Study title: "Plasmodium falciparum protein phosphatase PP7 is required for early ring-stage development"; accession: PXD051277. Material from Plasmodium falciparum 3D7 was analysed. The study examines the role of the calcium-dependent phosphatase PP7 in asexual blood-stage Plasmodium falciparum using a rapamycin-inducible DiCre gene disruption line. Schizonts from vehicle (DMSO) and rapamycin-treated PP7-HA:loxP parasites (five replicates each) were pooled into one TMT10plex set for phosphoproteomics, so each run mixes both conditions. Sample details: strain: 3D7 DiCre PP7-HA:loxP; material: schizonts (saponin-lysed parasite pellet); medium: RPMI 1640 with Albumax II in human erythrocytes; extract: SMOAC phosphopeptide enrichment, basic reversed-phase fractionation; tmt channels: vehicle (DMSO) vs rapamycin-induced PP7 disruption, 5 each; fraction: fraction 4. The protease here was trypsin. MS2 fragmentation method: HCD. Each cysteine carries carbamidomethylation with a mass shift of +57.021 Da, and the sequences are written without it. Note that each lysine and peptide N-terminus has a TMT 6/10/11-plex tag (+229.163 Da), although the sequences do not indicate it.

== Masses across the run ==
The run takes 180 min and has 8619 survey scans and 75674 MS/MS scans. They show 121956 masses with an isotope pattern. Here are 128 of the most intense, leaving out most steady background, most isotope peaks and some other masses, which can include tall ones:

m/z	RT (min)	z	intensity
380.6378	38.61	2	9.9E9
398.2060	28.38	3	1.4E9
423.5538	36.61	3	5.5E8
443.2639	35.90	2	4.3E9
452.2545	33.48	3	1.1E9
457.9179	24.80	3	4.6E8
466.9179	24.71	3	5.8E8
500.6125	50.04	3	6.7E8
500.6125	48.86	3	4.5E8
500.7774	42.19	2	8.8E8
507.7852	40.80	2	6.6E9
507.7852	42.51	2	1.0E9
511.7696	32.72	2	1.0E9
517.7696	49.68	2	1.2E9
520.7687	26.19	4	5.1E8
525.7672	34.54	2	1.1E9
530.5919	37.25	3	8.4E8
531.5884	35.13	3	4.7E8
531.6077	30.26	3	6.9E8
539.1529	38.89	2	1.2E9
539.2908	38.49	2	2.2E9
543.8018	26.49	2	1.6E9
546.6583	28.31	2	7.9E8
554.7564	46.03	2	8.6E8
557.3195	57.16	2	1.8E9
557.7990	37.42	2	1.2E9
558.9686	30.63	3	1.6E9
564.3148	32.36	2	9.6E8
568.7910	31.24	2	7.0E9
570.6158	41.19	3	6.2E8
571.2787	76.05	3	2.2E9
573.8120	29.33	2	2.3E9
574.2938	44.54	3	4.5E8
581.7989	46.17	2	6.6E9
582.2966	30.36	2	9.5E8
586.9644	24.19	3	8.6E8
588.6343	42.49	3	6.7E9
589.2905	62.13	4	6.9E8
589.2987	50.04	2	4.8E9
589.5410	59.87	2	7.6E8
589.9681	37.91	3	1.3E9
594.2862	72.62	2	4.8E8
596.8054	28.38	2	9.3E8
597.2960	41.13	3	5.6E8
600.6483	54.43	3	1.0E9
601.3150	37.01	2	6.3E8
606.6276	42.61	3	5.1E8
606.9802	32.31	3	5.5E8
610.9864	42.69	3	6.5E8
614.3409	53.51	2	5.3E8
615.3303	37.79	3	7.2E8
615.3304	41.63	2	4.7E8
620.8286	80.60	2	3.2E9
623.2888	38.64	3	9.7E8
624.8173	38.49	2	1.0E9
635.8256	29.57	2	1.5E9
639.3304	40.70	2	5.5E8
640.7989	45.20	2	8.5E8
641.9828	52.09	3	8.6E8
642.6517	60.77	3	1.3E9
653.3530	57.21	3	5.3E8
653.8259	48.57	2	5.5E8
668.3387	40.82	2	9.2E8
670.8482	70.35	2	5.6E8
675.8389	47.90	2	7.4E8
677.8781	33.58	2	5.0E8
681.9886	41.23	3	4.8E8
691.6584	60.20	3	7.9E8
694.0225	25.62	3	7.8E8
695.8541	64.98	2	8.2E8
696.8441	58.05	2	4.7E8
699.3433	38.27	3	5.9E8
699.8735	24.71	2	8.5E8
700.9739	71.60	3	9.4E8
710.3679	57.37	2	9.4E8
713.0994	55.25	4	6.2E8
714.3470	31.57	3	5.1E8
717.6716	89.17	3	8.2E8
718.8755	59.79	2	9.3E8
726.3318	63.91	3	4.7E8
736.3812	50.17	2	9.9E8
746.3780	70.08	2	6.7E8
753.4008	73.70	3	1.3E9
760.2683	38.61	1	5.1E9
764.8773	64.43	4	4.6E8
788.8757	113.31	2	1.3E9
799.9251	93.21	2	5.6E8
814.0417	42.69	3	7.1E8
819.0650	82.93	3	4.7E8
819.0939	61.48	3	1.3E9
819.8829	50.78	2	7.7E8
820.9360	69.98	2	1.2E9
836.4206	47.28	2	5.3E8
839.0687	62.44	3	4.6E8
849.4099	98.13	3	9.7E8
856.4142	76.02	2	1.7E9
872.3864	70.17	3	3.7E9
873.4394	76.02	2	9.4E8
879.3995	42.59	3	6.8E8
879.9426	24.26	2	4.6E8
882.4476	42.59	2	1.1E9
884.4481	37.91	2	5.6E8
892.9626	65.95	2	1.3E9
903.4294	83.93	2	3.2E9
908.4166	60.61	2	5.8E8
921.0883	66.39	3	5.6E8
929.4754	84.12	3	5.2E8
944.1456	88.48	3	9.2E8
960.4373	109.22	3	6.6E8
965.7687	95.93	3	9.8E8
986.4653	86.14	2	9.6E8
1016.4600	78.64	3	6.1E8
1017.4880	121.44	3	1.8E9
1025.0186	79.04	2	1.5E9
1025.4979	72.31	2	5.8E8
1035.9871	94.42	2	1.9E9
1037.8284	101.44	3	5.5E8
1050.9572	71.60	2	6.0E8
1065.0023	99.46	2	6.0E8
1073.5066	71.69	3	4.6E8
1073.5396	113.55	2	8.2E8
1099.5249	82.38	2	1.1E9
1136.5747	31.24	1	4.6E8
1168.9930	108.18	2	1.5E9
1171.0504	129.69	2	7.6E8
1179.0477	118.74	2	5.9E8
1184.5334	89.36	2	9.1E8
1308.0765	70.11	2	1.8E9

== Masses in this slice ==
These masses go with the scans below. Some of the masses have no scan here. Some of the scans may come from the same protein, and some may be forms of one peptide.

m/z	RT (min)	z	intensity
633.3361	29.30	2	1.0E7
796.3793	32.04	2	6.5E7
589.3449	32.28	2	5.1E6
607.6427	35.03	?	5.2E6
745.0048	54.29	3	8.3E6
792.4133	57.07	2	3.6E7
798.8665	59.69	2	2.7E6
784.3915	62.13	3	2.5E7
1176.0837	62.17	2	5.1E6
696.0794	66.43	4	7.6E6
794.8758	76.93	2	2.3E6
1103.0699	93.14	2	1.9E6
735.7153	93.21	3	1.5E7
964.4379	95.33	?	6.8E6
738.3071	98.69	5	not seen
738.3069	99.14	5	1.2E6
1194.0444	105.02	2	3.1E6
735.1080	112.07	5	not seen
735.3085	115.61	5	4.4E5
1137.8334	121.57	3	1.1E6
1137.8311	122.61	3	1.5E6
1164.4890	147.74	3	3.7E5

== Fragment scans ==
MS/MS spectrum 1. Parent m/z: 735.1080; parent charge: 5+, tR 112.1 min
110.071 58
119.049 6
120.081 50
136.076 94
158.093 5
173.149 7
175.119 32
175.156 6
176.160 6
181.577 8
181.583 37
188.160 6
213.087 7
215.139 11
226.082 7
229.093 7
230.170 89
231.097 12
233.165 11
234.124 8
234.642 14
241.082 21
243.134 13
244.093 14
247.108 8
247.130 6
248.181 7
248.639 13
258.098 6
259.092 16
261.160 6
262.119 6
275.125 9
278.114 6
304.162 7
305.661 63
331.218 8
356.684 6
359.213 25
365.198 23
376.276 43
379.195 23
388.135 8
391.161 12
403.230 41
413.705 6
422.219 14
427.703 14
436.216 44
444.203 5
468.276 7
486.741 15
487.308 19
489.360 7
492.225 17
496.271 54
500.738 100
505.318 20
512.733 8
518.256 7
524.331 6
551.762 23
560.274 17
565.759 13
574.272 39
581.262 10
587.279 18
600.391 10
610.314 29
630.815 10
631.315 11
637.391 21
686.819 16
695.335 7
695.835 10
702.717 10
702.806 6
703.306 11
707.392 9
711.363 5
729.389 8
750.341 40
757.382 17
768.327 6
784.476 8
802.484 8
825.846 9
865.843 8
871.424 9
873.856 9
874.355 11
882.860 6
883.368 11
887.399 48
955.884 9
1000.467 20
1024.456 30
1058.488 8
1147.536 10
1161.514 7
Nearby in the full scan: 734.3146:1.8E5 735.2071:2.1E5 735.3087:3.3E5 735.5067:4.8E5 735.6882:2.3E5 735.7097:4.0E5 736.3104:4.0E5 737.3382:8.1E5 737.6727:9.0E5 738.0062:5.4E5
What each peak is: 175.12 y1 | 304.16 y2 | 403.23 y3 | 518.26 y4 | 359.21 b1 | 496.27 b2 | 248.64 b2^2 | 610.31 b3 | 305.66 b3^2 | 757.38 b4 | 379.20 b4^2 | 871.42 b5 | 436.22 b5^2 | 1000.47 b6 | 500.74 b6^2 | 1147.54 b7 | 574.27 b7^2 | 630.82 b8^2 | 695.34 b9^2 | 158.09 y1-17 | 587.28 y5-98 | 750.34 y6-98 | 887.40 y7-98 | 444.20 y7-98^2 | 1024.46 y8-98 | 512.73 y8-98^2 | 1161.51 y9-98 | 581.26 y9-98^2 | 702.81 y11-98^2 | 768.33 y12-98^2 | 427.70 b5-17^2 | 492.23 b6-17^2 | 565.76 b7-17^2 | 686.82 b9-17^2 | 331.22 a1 | 468.28 a2 | 729.39 a4 | 215.14 internal LE-28 | 226.08 internal NE-18 | 229.09 internal NN | 231.10 internal EE-28 | 233.17 internal FL-28 | 234.12 internal NF-28 | 241.08 internal EE-18 | 243.13 internal LE | 244.09 internal NE | 247.13 internal HH-28 | 259.09 internal EE | 261.16 internal FL | 262.12 internal NF | 275.13 internal HH | 278.11 internal YN | 388.14 internal EEE | 391.16 internal FNE | 110.07 immonium H | 120.08 immonium F | 136.08 immonium Y | 230.17 intact tag | 631.32 b8^2 iso1 | 695.84 b9^2 iso1 | 703.31 y11-98^2 iso1
Ranking:
  EHNFNEFLEEEYNNMNEHHHYS(+79.97)DVER: 99%

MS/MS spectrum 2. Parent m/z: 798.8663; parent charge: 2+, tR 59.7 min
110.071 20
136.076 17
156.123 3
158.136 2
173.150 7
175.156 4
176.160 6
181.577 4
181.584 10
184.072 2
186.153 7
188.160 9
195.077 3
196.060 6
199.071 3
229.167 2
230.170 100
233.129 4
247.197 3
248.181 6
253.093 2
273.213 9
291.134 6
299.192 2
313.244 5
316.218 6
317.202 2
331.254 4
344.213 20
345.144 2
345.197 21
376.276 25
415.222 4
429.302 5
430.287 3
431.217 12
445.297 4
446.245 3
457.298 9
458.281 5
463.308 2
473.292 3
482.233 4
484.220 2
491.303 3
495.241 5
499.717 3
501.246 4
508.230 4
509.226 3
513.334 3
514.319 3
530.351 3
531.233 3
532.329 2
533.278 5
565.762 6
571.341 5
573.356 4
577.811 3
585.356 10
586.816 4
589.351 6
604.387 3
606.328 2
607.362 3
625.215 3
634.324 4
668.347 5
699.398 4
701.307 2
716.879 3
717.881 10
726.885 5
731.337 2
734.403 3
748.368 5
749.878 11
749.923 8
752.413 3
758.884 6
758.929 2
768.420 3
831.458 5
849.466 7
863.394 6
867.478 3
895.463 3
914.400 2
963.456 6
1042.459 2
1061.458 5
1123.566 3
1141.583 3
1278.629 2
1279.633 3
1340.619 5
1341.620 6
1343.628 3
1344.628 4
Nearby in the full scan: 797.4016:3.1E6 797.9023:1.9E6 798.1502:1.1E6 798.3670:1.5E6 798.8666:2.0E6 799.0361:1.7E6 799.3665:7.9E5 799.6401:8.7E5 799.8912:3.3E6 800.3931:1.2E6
What each peak is: 345.14 y2 | 501.25 y3 | 731.34 y5 | 344.21 b1 | 457.30 b2 | 585.36 b3 | 699.40 b4 | 484.22 y3-17 | 914.40 y7-98 | 1042.46 y8-98 | 768.42 b5-98 | 577.81 b8-98^2 | 316.22 a1 | 429.30 a2 | 749.88 prec-98^2 | 136.08 immonium Y | 230.17 intact tag
Ranking:
  NIQNS(+79.97)TERYY: 98%

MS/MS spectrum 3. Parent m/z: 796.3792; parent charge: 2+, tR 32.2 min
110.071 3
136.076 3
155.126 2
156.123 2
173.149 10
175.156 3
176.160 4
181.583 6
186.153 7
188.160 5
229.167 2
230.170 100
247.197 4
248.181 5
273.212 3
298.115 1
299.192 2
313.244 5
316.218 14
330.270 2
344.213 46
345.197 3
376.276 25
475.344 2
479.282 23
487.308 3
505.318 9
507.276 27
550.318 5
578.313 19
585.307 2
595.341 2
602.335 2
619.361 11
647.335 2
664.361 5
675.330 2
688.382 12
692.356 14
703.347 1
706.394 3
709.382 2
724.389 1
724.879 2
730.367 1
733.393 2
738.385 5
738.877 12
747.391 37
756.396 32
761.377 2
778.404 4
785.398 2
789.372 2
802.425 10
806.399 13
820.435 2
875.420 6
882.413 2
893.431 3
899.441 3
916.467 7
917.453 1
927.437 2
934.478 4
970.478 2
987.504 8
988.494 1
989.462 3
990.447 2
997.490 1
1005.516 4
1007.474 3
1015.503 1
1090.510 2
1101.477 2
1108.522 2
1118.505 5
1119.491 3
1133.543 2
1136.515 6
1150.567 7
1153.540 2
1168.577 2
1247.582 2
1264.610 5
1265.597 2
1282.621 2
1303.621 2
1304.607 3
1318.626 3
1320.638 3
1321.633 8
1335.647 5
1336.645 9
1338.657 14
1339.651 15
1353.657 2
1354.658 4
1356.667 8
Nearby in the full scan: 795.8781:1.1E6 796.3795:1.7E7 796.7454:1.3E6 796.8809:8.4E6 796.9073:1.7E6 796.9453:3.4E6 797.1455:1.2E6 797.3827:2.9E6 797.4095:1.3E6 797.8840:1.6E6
What each peak is: 376.28 y1 | 505.32 y2 | 619.36 y3 | 344.21 b1 | 507.28 b2 | 578.31 b3 | 692.36 b4 | 806.40 b5 | 487.31 y2-18 | 602.34 y3-17 | 688.38 y4-98 | 802.43 y5-98 | 916.47 y6-98 | 987.50 y7-98 | 1150.57 y8-98 | 675.33 b4-17 | 789.37 b5-17 | 875.42 b6-98 | 989.46 b7-98 | 1118.51 b8-98 | 316.22 a1 | 479.28 a2 | 550.32 a3 | 664.36 a4 | 778.40 a5 | 747.39 prec-98^2 | 136.08 immonium Y | 230.17 intact tag
Ranking:
  NYANNS(+79.97)NEK: 99%

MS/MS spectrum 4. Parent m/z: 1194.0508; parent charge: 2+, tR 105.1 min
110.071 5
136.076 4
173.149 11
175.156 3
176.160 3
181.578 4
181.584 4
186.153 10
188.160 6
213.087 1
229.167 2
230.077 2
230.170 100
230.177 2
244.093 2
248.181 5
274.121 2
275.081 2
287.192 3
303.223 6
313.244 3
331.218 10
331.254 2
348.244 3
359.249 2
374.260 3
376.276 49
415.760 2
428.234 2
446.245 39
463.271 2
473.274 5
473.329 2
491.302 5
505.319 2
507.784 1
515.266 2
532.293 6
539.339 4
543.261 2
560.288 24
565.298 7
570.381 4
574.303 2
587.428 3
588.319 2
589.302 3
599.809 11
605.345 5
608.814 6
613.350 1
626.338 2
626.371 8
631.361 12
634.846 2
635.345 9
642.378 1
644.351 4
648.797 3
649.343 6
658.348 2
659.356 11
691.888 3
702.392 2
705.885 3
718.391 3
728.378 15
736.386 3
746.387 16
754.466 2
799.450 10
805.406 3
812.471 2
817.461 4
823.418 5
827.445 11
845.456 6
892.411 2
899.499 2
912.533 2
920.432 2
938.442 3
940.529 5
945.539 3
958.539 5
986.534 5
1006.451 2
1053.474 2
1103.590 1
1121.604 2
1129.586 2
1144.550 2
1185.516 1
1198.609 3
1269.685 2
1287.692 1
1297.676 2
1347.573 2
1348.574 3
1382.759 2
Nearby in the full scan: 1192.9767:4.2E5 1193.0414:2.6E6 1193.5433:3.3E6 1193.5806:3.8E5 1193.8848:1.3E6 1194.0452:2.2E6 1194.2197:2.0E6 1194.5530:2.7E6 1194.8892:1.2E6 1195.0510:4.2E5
What each peak is: 376.28 y1 | 491.30 y2 | 605.35 y3 | 736.39 y4 | 823.42 y5 | 938.44 y6 | 1053.47 y7 | 331.22 b1 | 446.25 b2 | 560.29 b3 | 659.36 b4 | 746.39 b5 | 845.46 b6 | 958.54 b7 | 359.25 y1-17 | 588.32 y3-17 | 805.41 y5-18 | 920.43 y6-18 | 428.23 b2-18 | 543.26 b3-17 | 728.38 b5-18 | 827.45 b6-18 | 940.53 b7-18 | 303.22 a1 | 532.29 a3 | 631.36 a4 | 718.39 a5 | 817.46 a6 | 230.08 internal DN | 136.08 immonium Y | 230.17 intact tag
Ranking:
  TDNVSVIY(+79.97)MDDSMNDK via the M+2 peak: 85%

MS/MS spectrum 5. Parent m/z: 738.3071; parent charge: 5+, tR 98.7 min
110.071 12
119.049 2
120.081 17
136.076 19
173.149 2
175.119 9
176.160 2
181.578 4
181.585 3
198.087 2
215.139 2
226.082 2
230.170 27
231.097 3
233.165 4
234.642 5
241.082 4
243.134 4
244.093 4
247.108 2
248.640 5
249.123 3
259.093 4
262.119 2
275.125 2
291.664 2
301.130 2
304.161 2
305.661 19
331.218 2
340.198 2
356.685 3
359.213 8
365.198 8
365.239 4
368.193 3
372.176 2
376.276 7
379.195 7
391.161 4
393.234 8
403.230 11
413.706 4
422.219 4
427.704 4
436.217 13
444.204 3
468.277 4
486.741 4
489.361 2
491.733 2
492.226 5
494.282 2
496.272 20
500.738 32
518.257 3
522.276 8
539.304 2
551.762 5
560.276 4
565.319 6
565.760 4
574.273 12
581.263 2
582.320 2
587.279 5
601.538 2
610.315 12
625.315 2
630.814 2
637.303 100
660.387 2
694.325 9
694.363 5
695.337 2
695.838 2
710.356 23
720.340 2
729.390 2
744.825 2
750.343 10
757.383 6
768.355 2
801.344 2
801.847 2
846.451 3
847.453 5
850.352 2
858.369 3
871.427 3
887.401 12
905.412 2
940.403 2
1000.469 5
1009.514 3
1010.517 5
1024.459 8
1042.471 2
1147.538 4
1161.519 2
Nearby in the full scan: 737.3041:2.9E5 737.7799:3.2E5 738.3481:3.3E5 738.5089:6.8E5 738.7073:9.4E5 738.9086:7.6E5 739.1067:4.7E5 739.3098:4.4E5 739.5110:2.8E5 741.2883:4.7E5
Compared with scan 1, this peptide measures about 16.00 Da heavier. Recurring here: scan 1's b7, b7^2, b8^2, b9^2, y1, y2, y3 and y4.
What each peak is: 175.12 y1 | 304.16 y2 | 403.23 y3 | 518.26 y4 | 359.21 b1 | 496.27 b2 | 248.64 b2^2 | 610.32 b3 | 305.66 b3^2 | 757.38 b4 | 379.20 b4^2 | 871.43 b5 | 436.22 b5^2 | 1000.47 b6 | 500.74 b6^2 | 1147.54 b7 | 574.27 b7^2 | 630.81 b8^2 | 695.34 b9^2 | 587.28 y5-98 | 750.34 y6-98 | 887.40 y7-98 | 444.20 y7-98^2 | 1024.46 y8-98 | 1161.52 y9-98 | 581.26 y9-98^2 | 427.70 b5-17^2 | 491.73 b6-18^2 | 492.23 b6-17^2 | 565.76 b7-17^2 | 331.22 a1 | 468.28 a2 | 582.32 a3 | 729.39 a4 | 215.14 internal LE-28 | 226.08 internal NE-18 | 231.10 internal EE-28 | 241.08 internal EE-18 | 243.13 internal LE | 244.09 internal NE | 259.09 internal EE | 262.12 internal NF | 275.13 internal HH | 301.13 internal HY | 372.18 internal LEE | 391.16 internal FNE | 110.07 immonium H | 120.08 immonium F | 136.08 immonium Y | 230.17 intact tag | 695.84 b9^2 iso1
Ranking:
  EHNFNEFLEEEYNNM(+15.99)NEHHHYS(+79.97)DVER: 99%

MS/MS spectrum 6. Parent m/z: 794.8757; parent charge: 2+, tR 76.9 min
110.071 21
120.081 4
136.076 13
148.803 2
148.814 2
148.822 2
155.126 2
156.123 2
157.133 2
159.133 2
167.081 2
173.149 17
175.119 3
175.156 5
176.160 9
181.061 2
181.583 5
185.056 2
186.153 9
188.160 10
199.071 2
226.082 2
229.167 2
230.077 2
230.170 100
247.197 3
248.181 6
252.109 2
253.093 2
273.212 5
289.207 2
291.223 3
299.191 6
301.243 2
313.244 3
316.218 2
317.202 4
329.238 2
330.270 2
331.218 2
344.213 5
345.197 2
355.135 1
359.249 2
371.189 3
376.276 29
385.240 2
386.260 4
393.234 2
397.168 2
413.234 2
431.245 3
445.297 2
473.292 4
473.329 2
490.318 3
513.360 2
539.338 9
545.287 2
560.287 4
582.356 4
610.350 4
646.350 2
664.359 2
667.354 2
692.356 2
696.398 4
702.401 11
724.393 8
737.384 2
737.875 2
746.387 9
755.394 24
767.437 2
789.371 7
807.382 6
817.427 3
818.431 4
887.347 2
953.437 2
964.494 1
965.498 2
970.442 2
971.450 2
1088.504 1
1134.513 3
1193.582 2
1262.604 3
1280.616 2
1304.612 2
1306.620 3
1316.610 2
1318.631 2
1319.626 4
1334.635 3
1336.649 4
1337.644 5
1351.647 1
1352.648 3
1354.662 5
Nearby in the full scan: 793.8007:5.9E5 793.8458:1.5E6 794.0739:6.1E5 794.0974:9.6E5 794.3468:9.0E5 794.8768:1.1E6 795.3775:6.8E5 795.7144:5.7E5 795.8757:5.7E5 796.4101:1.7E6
What each peak is: 376.28 y1 | 539.34 y2 | 702.40 y3 | 817.43 y4 | 964.49 y5 | 397.17 b1 | 887.35 b5 | 359.25 y1-17 | 413.23 b2-98 | 789.37 b5-98 | 120.08 immonium F | 136.08 immonium Y | 230.17 intact tag
Ranking:
  S(+79.97)NNFDYYK: 75%
  SNNFDY(+79.97)YK: 20%

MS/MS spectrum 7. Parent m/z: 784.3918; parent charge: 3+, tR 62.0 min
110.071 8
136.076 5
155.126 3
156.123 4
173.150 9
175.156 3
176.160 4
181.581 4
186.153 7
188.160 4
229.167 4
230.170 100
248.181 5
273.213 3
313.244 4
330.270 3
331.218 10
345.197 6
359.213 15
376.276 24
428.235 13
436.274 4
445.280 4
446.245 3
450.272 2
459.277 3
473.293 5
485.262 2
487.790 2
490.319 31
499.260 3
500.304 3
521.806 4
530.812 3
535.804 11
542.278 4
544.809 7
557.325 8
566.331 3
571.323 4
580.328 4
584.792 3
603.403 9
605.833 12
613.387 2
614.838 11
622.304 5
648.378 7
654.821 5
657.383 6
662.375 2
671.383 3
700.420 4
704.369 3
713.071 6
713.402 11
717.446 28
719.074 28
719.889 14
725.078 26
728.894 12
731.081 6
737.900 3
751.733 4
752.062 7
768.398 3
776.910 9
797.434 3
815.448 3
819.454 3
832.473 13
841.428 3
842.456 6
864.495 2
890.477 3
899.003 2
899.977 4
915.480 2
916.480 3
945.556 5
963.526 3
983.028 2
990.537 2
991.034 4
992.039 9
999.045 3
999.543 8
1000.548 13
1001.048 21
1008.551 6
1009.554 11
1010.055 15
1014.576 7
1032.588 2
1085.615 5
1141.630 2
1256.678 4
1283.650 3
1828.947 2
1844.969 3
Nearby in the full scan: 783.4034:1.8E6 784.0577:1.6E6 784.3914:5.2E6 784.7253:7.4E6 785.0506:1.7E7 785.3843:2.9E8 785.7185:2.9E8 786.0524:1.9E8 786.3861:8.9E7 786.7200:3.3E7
What each peak is: 376.28 y1 | 490.32 y2 | 603.40 y3 | 717.45 y4 | 832.47 y5 | 945.56 y6 | 359.21 b1 | 499.26 b4^2 | 584.79 b6^2 | 473.29 y2-17 | 700.42 y4-17 | 815.45 y5-17 | 1014.58 y7-98 | 1085.62 y8-98 | 1256.68 y10-98 | 864.50 y12-98^2 | 428.24 b2-98 | 542.28 b3-98 | 450.27 b4-98^2 | 535.80 b6-98^2 | 1141.63 b7-98 | 571.32 b7-98^2 | 654.82 b8-98^2 | 331.22 a1 | 751.73 prec-98^3 | 230.17 intact tag | 752.06 prec-98^3 iso1
Ranking:
  ES(+79.97)NKGNAS(+79.97)IDNINK: 99%

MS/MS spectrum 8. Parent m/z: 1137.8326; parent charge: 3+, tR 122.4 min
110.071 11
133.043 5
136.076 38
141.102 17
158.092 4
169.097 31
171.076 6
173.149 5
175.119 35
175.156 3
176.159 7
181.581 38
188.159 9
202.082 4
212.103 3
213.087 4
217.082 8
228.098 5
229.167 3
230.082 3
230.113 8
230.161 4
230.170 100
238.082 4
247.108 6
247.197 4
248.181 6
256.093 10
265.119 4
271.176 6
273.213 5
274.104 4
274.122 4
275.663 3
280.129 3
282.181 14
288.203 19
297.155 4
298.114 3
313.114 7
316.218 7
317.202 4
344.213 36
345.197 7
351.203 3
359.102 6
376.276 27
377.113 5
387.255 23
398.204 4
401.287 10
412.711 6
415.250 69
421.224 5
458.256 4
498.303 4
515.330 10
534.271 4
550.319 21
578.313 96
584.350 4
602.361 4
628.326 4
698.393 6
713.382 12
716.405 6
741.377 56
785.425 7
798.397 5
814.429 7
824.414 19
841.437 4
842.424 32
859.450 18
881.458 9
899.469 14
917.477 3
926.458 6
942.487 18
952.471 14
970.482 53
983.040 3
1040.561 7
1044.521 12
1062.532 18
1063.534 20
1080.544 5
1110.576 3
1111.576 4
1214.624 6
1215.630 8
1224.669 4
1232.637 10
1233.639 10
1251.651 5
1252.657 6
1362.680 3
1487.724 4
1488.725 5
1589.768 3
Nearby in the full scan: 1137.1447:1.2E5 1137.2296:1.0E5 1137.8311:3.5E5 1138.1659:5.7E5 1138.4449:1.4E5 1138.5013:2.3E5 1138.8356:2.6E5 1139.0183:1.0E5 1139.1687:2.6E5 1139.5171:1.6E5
What each peak is: 175.12 y1 | 288.20 y2 | 401.29 y3 | 515.33 y4 | 602.36 y5 | 716.41 y6 | 344.21 b1 | 415.25 b2 | 578.31 b3 | 741.38 b4 | 842.42 b5 | 970.48 b6 | 1251.65 b9 | 158.09 y1-17 | 271.18 y2-17 | 498.30 y4-17 | 584.35 y5-18 | 698.39 y6-18 | 785.43 y7-98 | 899.47 y8-98 | 1062.53 y9-98 | 1232.64 y11-98 | 824.41 b5-18 | 952.47 b6-18 | 1233.64 b9-18 | 316.22 a1 | 387.26 a2 | 550.32 a3 | 713.38 a4 | 814.43 a5 | 942.49 a6 | 141.10 internal PA-28 | 169.10 internal PA | 202.08 internal NS | 212.10 internal TQ-18 | 217.08 internal TD | 230.11 internal TQ | 247.11 internal YT-18 | 256.09 internal DTG-18 | 265.12 internal YT | 274.10 internal DTG | 274.12 internal LC | 282.18 internal PAL | 297.16 internal QPA | 359.10 internal CTD-18 | 377.11 internal CTD | 398.20 internal TQPA | 133.04 immonium C(cam) | 136.08 immonium Y | 230.17 intact tag | 1063.53 y9-98 iso1 | 1252.66 b9 iso1
Ranking:
  NAYYTQPALCTDTGS(+79.97)EGIYNS(+79.97)NSNIIR: 40%
  NAYYTQPALCTDT(+79.97)GSEGIYNS(+79.97)NSNIIR: 30%
  NAYYTQPALCT(+79.97)DTGSEGIYNS(+79.97)NSNIIR: 20%

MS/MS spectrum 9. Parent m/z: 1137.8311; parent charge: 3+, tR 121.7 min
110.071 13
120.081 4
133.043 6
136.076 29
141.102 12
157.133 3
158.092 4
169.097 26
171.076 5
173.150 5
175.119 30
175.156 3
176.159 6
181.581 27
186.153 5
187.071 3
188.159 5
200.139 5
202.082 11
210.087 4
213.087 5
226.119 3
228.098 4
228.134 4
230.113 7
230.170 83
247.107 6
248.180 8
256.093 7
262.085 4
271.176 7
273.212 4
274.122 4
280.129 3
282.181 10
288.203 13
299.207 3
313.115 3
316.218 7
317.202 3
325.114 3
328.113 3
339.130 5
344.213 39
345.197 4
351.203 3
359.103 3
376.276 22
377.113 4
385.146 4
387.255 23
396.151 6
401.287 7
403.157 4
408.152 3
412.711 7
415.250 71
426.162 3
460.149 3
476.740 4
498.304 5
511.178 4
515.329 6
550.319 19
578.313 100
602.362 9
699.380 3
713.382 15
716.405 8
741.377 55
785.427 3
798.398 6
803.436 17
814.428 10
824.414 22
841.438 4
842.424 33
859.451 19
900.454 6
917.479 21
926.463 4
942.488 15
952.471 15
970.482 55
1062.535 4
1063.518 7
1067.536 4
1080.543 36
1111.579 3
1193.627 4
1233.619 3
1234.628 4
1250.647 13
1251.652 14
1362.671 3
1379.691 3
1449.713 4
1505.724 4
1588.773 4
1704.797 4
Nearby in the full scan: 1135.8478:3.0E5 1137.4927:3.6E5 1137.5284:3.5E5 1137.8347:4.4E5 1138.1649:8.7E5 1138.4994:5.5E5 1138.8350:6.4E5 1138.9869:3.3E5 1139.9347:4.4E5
What each peak is: 175.12 y1 | 288.20 y2 | 401.29 y3 | 515.33 y4 | 602.36 y5 | 716.41 y6 | 803.44 y7 | 917.48 y8 | 1080.54 y9 | 1193.63 y10 | 1250.65 y11 | 1379.69 y12 | 344.21 b1 | 415.25 b2 | 578.31 b3 | 741.38 b4 | 842.42 b5 | 970.48 b6 | 1067.54 b7 | 1251.65 b9 | 158.09 y1-17 | 271.18 y2-17 | 498.30 y4-17 | 699.38 y6-17 | 785.43 y7-18 | 900.45 y8-17 | 1062.54 y9-18 | 1063.52 y9-17 | 1233.62 y11-17 | 1362.67 y12-17 | 1505.72 y14-98 | 824.41 b5-18 | 952.47 b6-18 | 1234.63 b9-17 | 316.22 a1 | 387.26 a2 | 550.32 a3 | 713.38 a4 | 814.43 a5 | 942.49 a6 | 141.10 internal PA-28 | 169.10 internal PA | 187.07 internal EG | 200.14 internal NI-28 | 202.08 internal NS | 226.12 internal QP | 228.13 internal NI | 230.11 internal TQ | 262.09 internal CT | 274.12 internal LC | 282.18 internal PAL | 359.10 internal CTD-18 | 377.11 internal CTD | 403.16 internal NSNS | 133.04 immonium C(cam) | 136.08 immonium Y | 230.17 intact tag
Ranking:
  NAYYTQPALCTDT(+79.97)GS(+79.97)EGIYNSNSNIIR: 40%
  NAYYTQPALCT(+79.97)DTGS(+79.97)EGIYNSNSNIIR: 40%
  NAYYTQPALCT(+79.97)DT(+79.97)GSEGIYNSNSNIIR: 15%

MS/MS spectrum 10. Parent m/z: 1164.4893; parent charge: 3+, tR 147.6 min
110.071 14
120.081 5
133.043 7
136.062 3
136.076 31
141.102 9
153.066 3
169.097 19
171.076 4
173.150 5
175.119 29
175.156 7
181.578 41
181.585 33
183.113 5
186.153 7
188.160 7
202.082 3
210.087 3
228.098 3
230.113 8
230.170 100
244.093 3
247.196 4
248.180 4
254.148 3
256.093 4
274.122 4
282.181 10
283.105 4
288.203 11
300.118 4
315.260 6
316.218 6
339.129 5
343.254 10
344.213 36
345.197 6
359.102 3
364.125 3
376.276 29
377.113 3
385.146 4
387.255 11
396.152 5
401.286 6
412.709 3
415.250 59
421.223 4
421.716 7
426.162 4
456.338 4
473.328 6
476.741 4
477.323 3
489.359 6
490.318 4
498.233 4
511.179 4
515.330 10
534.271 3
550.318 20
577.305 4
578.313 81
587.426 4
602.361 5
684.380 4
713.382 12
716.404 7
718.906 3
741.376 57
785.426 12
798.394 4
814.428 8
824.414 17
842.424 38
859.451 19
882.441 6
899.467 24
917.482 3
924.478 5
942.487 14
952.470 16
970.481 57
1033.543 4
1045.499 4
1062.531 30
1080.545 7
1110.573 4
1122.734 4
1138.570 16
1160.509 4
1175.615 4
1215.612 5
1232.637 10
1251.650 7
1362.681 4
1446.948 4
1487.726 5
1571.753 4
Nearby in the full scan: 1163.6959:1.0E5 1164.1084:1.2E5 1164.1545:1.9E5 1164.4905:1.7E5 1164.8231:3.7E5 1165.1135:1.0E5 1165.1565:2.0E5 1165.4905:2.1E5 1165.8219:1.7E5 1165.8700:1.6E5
What each peak is: 175.12 y1 | 288.20 y2 | 401.29 y3 | 515.33 y4 | 602.36 y5 | 716.40 y6 | 1160.51 y9 | 344.21 b1 | 415.25 b2 | 578.31 b3 | 741.38 b4 | 842.42 b5 | 970.48 b6 | 1138.57 b8 | 1251.65 b9 | 785.43 y7-98 | 899.47 y8-98 | 1062.53 y9-98 | 1175.62 y10-98 | 1232.64 y11-98 | 824.41 b5-18 | 952.47 b6-18 | 316.22 a1 | 387.26 a2 | 550.32 a3 | 713.38 a4 | 814.43 a5 | 942.49 a6 | 1110.57 a8 | 141.10 internal PA-28 | 169.10 internal PA | 202.08 internal NS | 230.11 internal TQ | 274.12 internal LC | 282.18 internal PAL | 359.10 internal CTD-18 | 377.11 internal CTD | 133.04 immonium C(cam) | 136.08 immonium Y | 230.17 intact tag
Ranking:
  NAYYTQPALCTDT(+79.97)GS(+79.97)EGIYNS(+79.97)NSNIIR: 40%
  NAYYTQPALCT(+79.97)DTGS(+79.97)EGIYNS(+79.97)NSNIIR: 35%
  NAYYTQPALCT(+79.97)DT(+79.97)GSEGIYNS(+79.97)NSNIIR: 25%

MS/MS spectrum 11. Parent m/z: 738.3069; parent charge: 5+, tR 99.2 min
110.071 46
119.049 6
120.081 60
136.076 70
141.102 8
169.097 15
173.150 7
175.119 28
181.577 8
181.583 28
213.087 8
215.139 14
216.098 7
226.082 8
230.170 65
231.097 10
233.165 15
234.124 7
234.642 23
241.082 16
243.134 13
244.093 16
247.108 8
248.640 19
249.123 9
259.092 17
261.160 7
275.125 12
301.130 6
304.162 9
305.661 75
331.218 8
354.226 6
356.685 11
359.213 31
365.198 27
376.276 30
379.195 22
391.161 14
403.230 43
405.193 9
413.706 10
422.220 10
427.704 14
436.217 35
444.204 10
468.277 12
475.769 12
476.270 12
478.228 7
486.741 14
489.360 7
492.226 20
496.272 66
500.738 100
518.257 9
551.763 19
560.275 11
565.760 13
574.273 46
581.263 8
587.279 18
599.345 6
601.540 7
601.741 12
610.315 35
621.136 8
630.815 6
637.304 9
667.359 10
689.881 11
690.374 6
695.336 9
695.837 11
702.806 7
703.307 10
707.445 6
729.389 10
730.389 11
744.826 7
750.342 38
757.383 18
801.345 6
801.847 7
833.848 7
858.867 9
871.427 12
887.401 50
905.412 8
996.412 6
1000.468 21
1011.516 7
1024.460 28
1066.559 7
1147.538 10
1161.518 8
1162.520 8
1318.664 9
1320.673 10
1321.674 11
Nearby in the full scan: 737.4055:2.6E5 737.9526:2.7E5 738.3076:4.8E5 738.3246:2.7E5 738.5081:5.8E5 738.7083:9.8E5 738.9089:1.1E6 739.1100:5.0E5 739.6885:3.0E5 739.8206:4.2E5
The same precursor as scan 5. Recurring here: that scan's b7, b7^2, b8^2, b9^2, y1, y2, y3 and y4.
What each peak is: 175.12 y1 | 304.16 y2 | 403.23 y3 | 518.26 y4 | 359.21 b1 | 496.27 b2 | 248.64 b2^2 | 610.32 b3 | 305.66 b3^2 | 757.38 b4 | 379.20 b4^2 | 871.43 b5 | 436.22 b5^2 | 1000.47 b6 | 500.74 b6^2 | 1147.54 b7 | 574.27 b7^2 | 630.82 b8^2 | 695.34 b9^2 | 587.28 y5-98 | 750.34 y6-98 | 887.40 y7-98 | 444.20 y7-98^2 | 1024.46 y8-98 | 1161.52 y9-98 | 581.26 y9-98^2 | 702.81 y11-98^2 | 427.70 b5-17^2 | 492.23 b6-17^2 | 565.76 b7-17^2 | 331.22 a1 | 468.28 a2 | 729.39 a4 | 215.14 internal LE-28 | 216.10 internal NE-28 | 226.08 internal NE-18 | 231.10 internal EE-28 | 233.17 internal FL-28 | 241.08 internal EE-18 | 243.13 internal LE | 244.09 internal NE | 259.09 internal EE | 261.16 internal FL | 275.13 internal HH | 301.13 internal HY | 391.16 internal FNE | 110.07 immonium H | 120.08 immonium F | 136.08 immonium Y | 230.17 intact tag | 695.84 b9^2 iso1 | 703.31 y11-98^2 iso1 | 1162.52 y9-98 iso1
Ranking:
  EHNFNEFLEEEYNNM(+15.99)NEHHHYS(+79.97)DVER: 99%

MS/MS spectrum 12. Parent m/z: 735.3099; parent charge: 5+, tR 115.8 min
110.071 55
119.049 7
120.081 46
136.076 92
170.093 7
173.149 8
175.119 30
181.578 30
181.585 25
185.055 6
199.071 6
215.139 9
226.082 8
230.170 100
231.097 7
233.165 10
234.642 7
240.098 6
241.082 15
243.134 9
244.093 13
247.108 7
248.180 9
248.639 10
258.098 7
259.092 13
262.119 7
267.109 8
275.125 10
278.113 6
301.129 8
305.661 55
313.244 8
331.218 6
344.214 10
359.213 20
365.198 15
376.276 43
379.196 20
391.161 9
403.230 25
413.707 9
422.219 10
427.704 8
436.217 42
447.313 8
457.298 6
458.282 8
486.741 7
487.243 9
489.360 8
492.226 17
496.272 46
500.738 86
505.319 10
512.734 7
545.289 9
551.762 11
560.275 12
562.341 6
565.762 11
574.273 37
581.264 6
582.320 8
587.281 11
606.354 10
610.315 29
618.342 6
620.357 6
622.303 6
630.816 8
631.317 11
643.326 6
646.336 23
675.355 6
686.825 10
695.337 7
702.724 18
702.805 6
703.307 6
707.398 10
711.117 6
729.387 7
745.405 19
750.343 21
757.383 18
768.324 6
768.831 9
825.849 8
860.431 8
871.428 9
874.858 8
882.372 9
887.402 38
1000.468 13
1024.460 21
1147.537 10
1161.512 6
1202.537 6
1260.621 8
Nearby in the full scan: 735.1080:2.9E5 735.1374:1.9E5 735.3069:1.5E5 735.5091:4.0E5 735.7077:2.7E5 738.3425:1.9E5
What each peak is: 175.12 y1 | 403.23 y3 | 359.21 b1 | 496.27 b2 | 248.64 b2^2 | 610.32 b3 | 305.66 b3^2 | 757.38 b4 | 379.20 b4^2 | 871.43 b5 | 436.22 b5^2 | 1000.47 b6 | 500.74 b6^2 | 1147.54 b7 | 574.27 b7^2 | 1260.62 b8 | 630.82 b8^2 | 695.34 b9^2 | 587.28 y5-98 | 750.34 y6-98 | 887.40 y7-98 | 1024.46 y8-98 | 512.73 y8-98^2 | 1161.51 y9-98 | 581.26 y9-98^2 | 702.81 y11-98^2 | 768.32 y12-98^2 | 882.37 y14-98^2 | 427.70 b5-17^2 | 492.23 b6-17^2 | 565.76 b7-17^2 | 622.30 b8-17^2 | 686.83 b9-17^2 | 331.22 a1 | 582.32 a3 | 729.39 a4 | 215.14 internal LE-28 | 226.08 internal NE-18 | 231.10 internal EE-28 | 241.08 internal EE-18 | 243.13 internal LE | 244.09 internal NE | 259.09 internal EE | 262.12 internal NF | 267.11 internal EH | 275.13 internal HH | 278.11 internal YN | 301.13 internal HY | 391.16 internal FNE | 110.07 immonium H | 120.08 immonium F | 136.08 immonium Y | 230.17 intact tag | 631.32 b8^2 iso1 | 703.31 y11-98^2 iso1 | 768.83 y12-98^2 iso1
Ranking:
  EHNFNEFLEEEYNNMNEHHHYS(+79.97)DVER via the M+1 peak: 90%

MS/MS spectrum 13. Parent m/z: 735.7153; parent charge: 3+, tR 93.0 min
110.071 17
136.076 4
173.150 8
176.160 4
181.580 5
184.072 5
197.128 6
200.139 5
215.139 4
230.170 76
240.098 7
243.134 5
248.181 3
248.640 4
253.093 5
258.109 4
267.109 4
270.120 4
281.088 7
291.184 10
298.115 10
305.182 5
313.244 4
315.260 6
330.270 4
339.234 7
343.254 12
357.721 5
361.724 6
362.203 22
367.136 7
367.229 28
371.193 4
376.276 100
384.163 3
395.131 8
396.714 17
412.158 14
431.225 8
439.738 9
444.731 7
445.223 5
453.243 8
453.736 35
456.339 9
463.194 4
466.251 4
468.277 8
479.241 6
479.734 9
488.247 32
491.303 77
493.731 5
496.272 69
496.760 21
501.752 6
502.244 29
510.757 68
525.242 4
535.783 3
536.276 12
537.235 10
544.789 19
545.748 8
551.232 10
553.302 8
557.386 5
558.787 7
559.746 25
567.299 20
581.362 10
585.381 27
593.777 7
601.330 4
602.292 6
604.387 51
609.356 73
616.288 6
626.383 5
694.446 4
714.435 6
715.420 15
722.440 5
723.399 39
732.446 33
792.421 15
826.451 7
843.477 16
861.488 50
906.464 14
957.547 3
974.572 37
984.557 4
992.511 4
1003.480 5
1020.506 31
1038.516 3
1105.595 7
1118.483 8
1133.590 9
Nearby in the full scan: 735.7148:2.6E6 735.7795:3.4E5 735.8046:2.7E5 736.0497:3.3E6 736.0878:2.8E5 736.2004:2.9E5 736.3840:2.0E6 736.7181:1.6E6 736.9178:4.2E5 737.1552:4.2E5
What each peak is: 376.28 y1 | 491.30 y2 | 604.39 y3 | 732.45 y4 | 861.49 y5 | 974.57 y6 | 367.23 b1 | 496.27 b2 | 248.64 b2^2 | 609.36 b3 | 305.18 b3^2 | 723.40 b4 | 362.20 b4^2 | 1118.48 b7 | 559.75 b7^2 | 616.29 b8^2 | 714.44 y4-18 | 715.42 y4-17 | 357.72 y4-18^2 | 843.48 y5-18 | 957.55 y6-17 | 792.42 b5-98 | 396.71 b5-98^2 | 906.46 b6-98 | 453.74 b6-98^2 | 1020.51 b7-98 | 510.76 b7-98^2 | 551.23 b7-17^2 | 1133.59 b8-98 | 567.30 b8-98^2 | 339.23 a1 | 468.28 a2 | 581.36 a3 | 215.14 internal EI-28 | 240.10 internal EQ-18 | 243.13 internal EI | 258.11 internal EQ | 371.19 internal IEQ | 395.13 internal INS(+79.97) | 110.07 immonium H | 230.17 intact tag
Ranking:
  HEINS(+79.97)NNIIEQLDK: 99%

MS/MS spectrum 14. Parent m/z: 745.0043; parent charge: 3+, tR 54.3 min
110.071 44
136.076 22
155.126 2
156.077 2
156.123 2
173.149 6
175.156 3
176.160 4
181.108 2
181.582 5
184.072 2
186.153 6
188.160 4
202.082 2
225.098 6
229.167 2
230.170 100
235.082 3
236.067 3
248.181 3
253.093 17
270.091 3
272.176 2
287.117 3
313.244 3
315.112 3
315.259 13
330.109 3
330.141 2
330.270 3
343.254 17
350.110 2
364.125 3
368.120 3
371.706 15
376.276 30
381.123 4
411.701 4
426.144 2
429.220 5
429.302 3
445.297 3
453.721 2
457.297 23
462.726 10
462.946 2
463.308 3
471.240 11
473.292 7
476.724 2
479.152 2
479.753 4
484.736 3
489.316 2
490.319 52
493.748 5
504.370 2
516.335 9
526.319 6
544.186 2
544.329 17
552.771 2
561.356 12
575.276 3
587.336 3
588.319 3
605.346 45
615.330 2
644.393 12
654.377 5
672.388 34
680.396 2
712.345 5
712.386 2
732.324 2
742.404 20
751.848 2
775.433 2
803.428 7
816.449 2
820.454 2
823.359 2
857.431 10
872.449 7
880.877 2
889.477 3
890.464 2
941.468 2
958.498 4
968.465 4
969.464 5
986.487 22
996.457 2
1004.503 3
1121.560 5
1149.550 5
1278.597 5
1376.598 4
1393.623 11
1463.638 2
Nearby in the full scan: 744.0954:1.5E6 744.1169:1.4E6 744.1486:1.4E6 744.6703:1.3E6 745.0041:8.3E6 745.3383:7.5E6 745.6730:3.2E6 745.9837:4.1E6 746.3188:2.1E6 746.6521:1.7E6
What each peak is: 376.28 y1 | 490.32 y2 | 605.35 y3 | 742.40 y4 | 371.71 y4^2 | 857.43 y5 | 429.22 y5^2 | 575.28 y7^2 | 343.25 b1 | 457.30 b2 | 544.33 b3 | 672.39 b4 | 803.43 b5 | 473.29 y2-17 | 587.34 y3-18 | 588.32 y3-17 | 968.47 y6-18 | 484.74 y6-18^2 | 1463.64 y10-98 | 732.32 y10-98^2 | 526.32 b3-18 | 654.38 b4-18 | 872.45 b6-98 | 1278.60 b9-98 | 1393.62 b10-98 | 823.36 b12-98^2 | 315.26 a1 | 429.30 a2 | 516.34 a3 | 644.39 a4 | 775.43 a5 | 712.35 prec-98^3 | 184.07 internal NS-18 | 202.08 internal NS | 225.10 internal DH-28 | 253.09 internal DH | 330.14 internal NSQ | 368.12 internal DHD | 110.07 immonium H | 136.08 immonium Y | 230.17 intact tag | 969.46 y6-18 iso1
Ranking:
  INSQMS(+79.97)NYEDHDNK: 99%

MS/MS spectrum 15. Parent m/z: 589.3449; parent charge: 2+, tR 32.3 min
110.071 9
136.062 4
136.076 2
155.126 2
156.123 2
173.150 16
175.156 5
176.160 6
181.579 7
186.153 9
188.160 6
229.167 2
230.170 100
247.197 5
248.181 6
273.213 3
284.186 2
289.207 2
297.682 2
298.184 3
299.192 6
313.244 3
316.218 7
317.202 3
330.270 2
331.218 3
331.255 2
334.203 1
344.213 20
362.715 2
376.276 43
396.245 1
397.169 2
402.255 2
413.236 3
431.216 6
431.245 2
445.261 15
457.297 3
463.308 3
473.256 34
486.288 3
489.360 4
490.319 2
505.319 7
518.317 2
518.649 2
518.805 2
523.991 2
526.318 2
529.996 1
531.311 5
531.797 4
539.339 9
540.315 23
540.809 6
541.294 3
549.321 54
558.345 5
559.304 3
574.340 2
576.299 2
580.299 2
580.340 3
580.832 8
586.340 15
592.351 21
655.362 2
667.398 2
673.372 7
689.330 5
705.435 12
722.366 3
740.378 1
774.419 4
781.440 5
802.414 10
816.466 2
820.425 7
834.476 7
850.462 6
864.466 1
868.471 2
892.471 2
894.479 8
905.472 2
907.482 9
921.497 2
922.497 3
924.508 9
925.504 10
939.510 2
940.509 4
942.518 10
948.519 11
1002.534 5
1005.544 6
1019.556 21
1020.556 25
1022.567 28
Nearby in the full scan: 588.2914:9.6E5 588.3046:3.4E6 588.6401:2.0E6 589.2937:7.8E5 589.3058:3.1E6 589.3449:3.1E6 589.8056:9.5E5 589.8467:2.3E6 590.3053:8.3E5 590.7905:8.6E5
What each peak is: nothing assigned
Ranking: unknown

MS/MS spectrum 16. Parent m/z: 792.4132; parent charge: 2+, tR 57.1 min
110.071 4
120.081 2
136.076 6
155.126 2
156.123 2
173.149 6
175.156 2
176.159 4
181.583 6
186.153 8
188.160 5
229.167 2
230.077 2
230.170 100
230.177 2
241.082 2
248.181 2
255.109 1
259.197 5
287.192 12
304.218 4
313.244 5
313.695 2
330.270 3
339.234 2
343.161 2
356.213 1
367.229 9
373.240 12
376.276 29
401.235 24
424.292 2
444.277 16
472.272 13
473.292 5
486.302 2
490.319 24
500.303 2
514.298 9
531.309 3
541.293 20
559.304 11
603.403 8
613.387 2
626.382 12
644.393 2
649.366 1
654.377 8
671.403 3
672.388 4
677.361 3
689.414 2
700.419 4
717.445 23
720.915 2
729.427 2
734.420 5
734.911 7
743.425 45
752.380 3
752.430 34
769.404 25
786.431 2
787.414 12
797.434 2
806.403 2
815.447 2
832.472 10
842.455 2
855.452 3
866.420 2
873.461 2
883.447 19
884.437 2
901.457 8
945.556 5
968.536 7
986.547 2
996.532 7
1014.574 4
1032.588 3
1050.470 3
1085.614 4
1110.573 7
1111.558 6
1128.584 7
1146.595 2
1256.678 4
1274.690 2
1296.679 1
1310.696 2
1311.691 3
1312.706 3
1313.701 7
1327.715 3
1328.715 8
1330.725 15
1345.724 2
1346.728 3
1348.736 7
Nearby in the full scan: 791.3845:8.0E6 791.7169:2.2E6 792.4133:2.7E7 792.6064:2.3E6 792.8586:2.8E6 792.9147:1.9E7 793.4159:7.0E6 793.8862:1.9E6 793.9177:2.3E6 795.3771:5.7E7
Relative to scan 7, this peptide measures about 767.34 Da lighter. The peaks in common include scan 7's y1, y2, y3, y4, y5 and y6.
What each peak is: 376.28 y1 | 490.32 y2 | 603.40 y3 | 717.45 y4 | 832.47 y5 | 945.56 y6 | 287.19 b1 | 401.24 b2 | 472.27 b3 | 473.29 y2-17 | 700.42 y4-17 | 815.45 y5-17 | 1014.57 y7-98 | 1085.61 y8-98 | 541.29 b4-98 | 654.38 b5-98 | 769.40 b6-98 | 883.45 b7-98 | 996.53 b8-98 | 1110.57 b9-98 | 259.20 a1 | 373.24 a2 | 444.28 a3 | 743.43 prec-98^2 | 230.08 internal DN | 343.16 internal IDN | 230.17 intact tag
Ranking:
  GNAS(+79.97)IDNINK: 99%

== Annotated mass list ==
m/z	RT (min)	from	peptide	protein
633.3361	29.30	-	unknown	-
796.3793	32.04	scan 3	NYANNS(+79.97)NEK	Uncharacterized protein (Q8I5X5)
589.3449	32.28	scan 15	unknown	-
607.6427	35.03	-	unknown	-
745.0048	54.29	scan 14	INSQMS(+79.97)NYEDHDNK	Uncharacterized protein (Q8I5X5)
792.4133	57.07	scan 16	GNAS(+79.97)IDNINK	Uncharacterized protein (Q8I5X5)
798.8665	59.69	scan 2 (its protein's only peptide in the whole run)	NIQNS(+79.97)TERYY	BRO1 domain-containing protein, putative (Q8I5H5) (rests on one peptide)
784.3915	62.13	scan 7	ES(+79.97)NKGNAS(+79.97)IDNINK	Uncharacterized protein (Q8I5X5)
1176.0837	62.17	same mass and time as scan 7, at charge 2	ES(+79.97)NKGNAS(+79.97)IDNINK	Uncharacterized protein (Q8I5X5)
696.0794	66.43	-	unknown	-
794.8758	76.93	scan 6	S(+79.97)NNFDYYK (site uncertain)	Uncharacterized protein (Q8I5X5)
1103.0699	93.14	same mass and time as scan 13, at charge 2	HEINS(+79.97)NNIIEQLDK	Uncharacterized protein (Q8I5X5)
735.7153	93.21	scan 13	HEINS(+79.97)NNIIEQLDK	Uncharacterized protein (Q8I5X5)
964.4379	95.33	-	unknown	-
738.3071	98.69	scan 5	EHNFNEFLEEEYNNM(+15.99)NEHHHYS(+79.97)DVER	Uncharacterized protein (Q8I5X5)
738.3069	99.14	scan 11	EHNFNEFLEEEYNNM(+15.99)NEHHHYS(+79.97)DVER	Uncharacterized protein (Q8I5X5)
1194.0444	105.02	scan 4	TDNVSVIY(+79.97)MDDSMNDK via the M+2 peak	Uncharacterized protein (Q8I5X5)
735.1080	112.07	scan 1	EHNFNEFLEEEYNNMNEHHHYS(+79.97)DVER	Uncharacterized protein (Q8I5X5)
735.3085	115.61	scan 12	EHNFNEFLEEEYNNMNEHHHYS(+79.97)DVER via the M+1 peak	Uncharacterized protein (Q8I5X5)
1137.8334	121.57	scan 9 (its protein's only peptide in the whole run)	NAYYTQPALCTDT(+79.97)GS(+79.97)EGIYNSNSNIIR (site uncertain)	Uncharacterized protein (Q8I4S3) (rests on one peptide)
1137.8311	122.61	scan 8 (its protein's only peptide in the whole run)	NAYYTQPALCTDTGS(+79.97)EGIYNS(+79.97)NSNIIR (site uncertain)	Uncharacterized protein (Q8I4S3) (rests on one peptide)
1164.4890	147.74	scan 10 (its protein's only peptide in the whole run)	NAYYTQPALCTDT(+79.97)GS(+79.97)EGIYNS(+79.97)NSNIIR (site uncertain)	Uncharacterized protein (Q8I4S3) (rests on one peptide)

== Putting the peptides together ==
- Scans 1, 3, 4, 5, 6, 7, 11, 12, 13, 14 and 16: 8 peptides of Uncharacterized protein (PF3D7_1207000, Q8I5X5). These scans cover residues 1721-1736, 1976-1983, 2022-2035, 2073-2081, 2231-2256, 2357-2370 and 2580-2593 of its 2612 residues.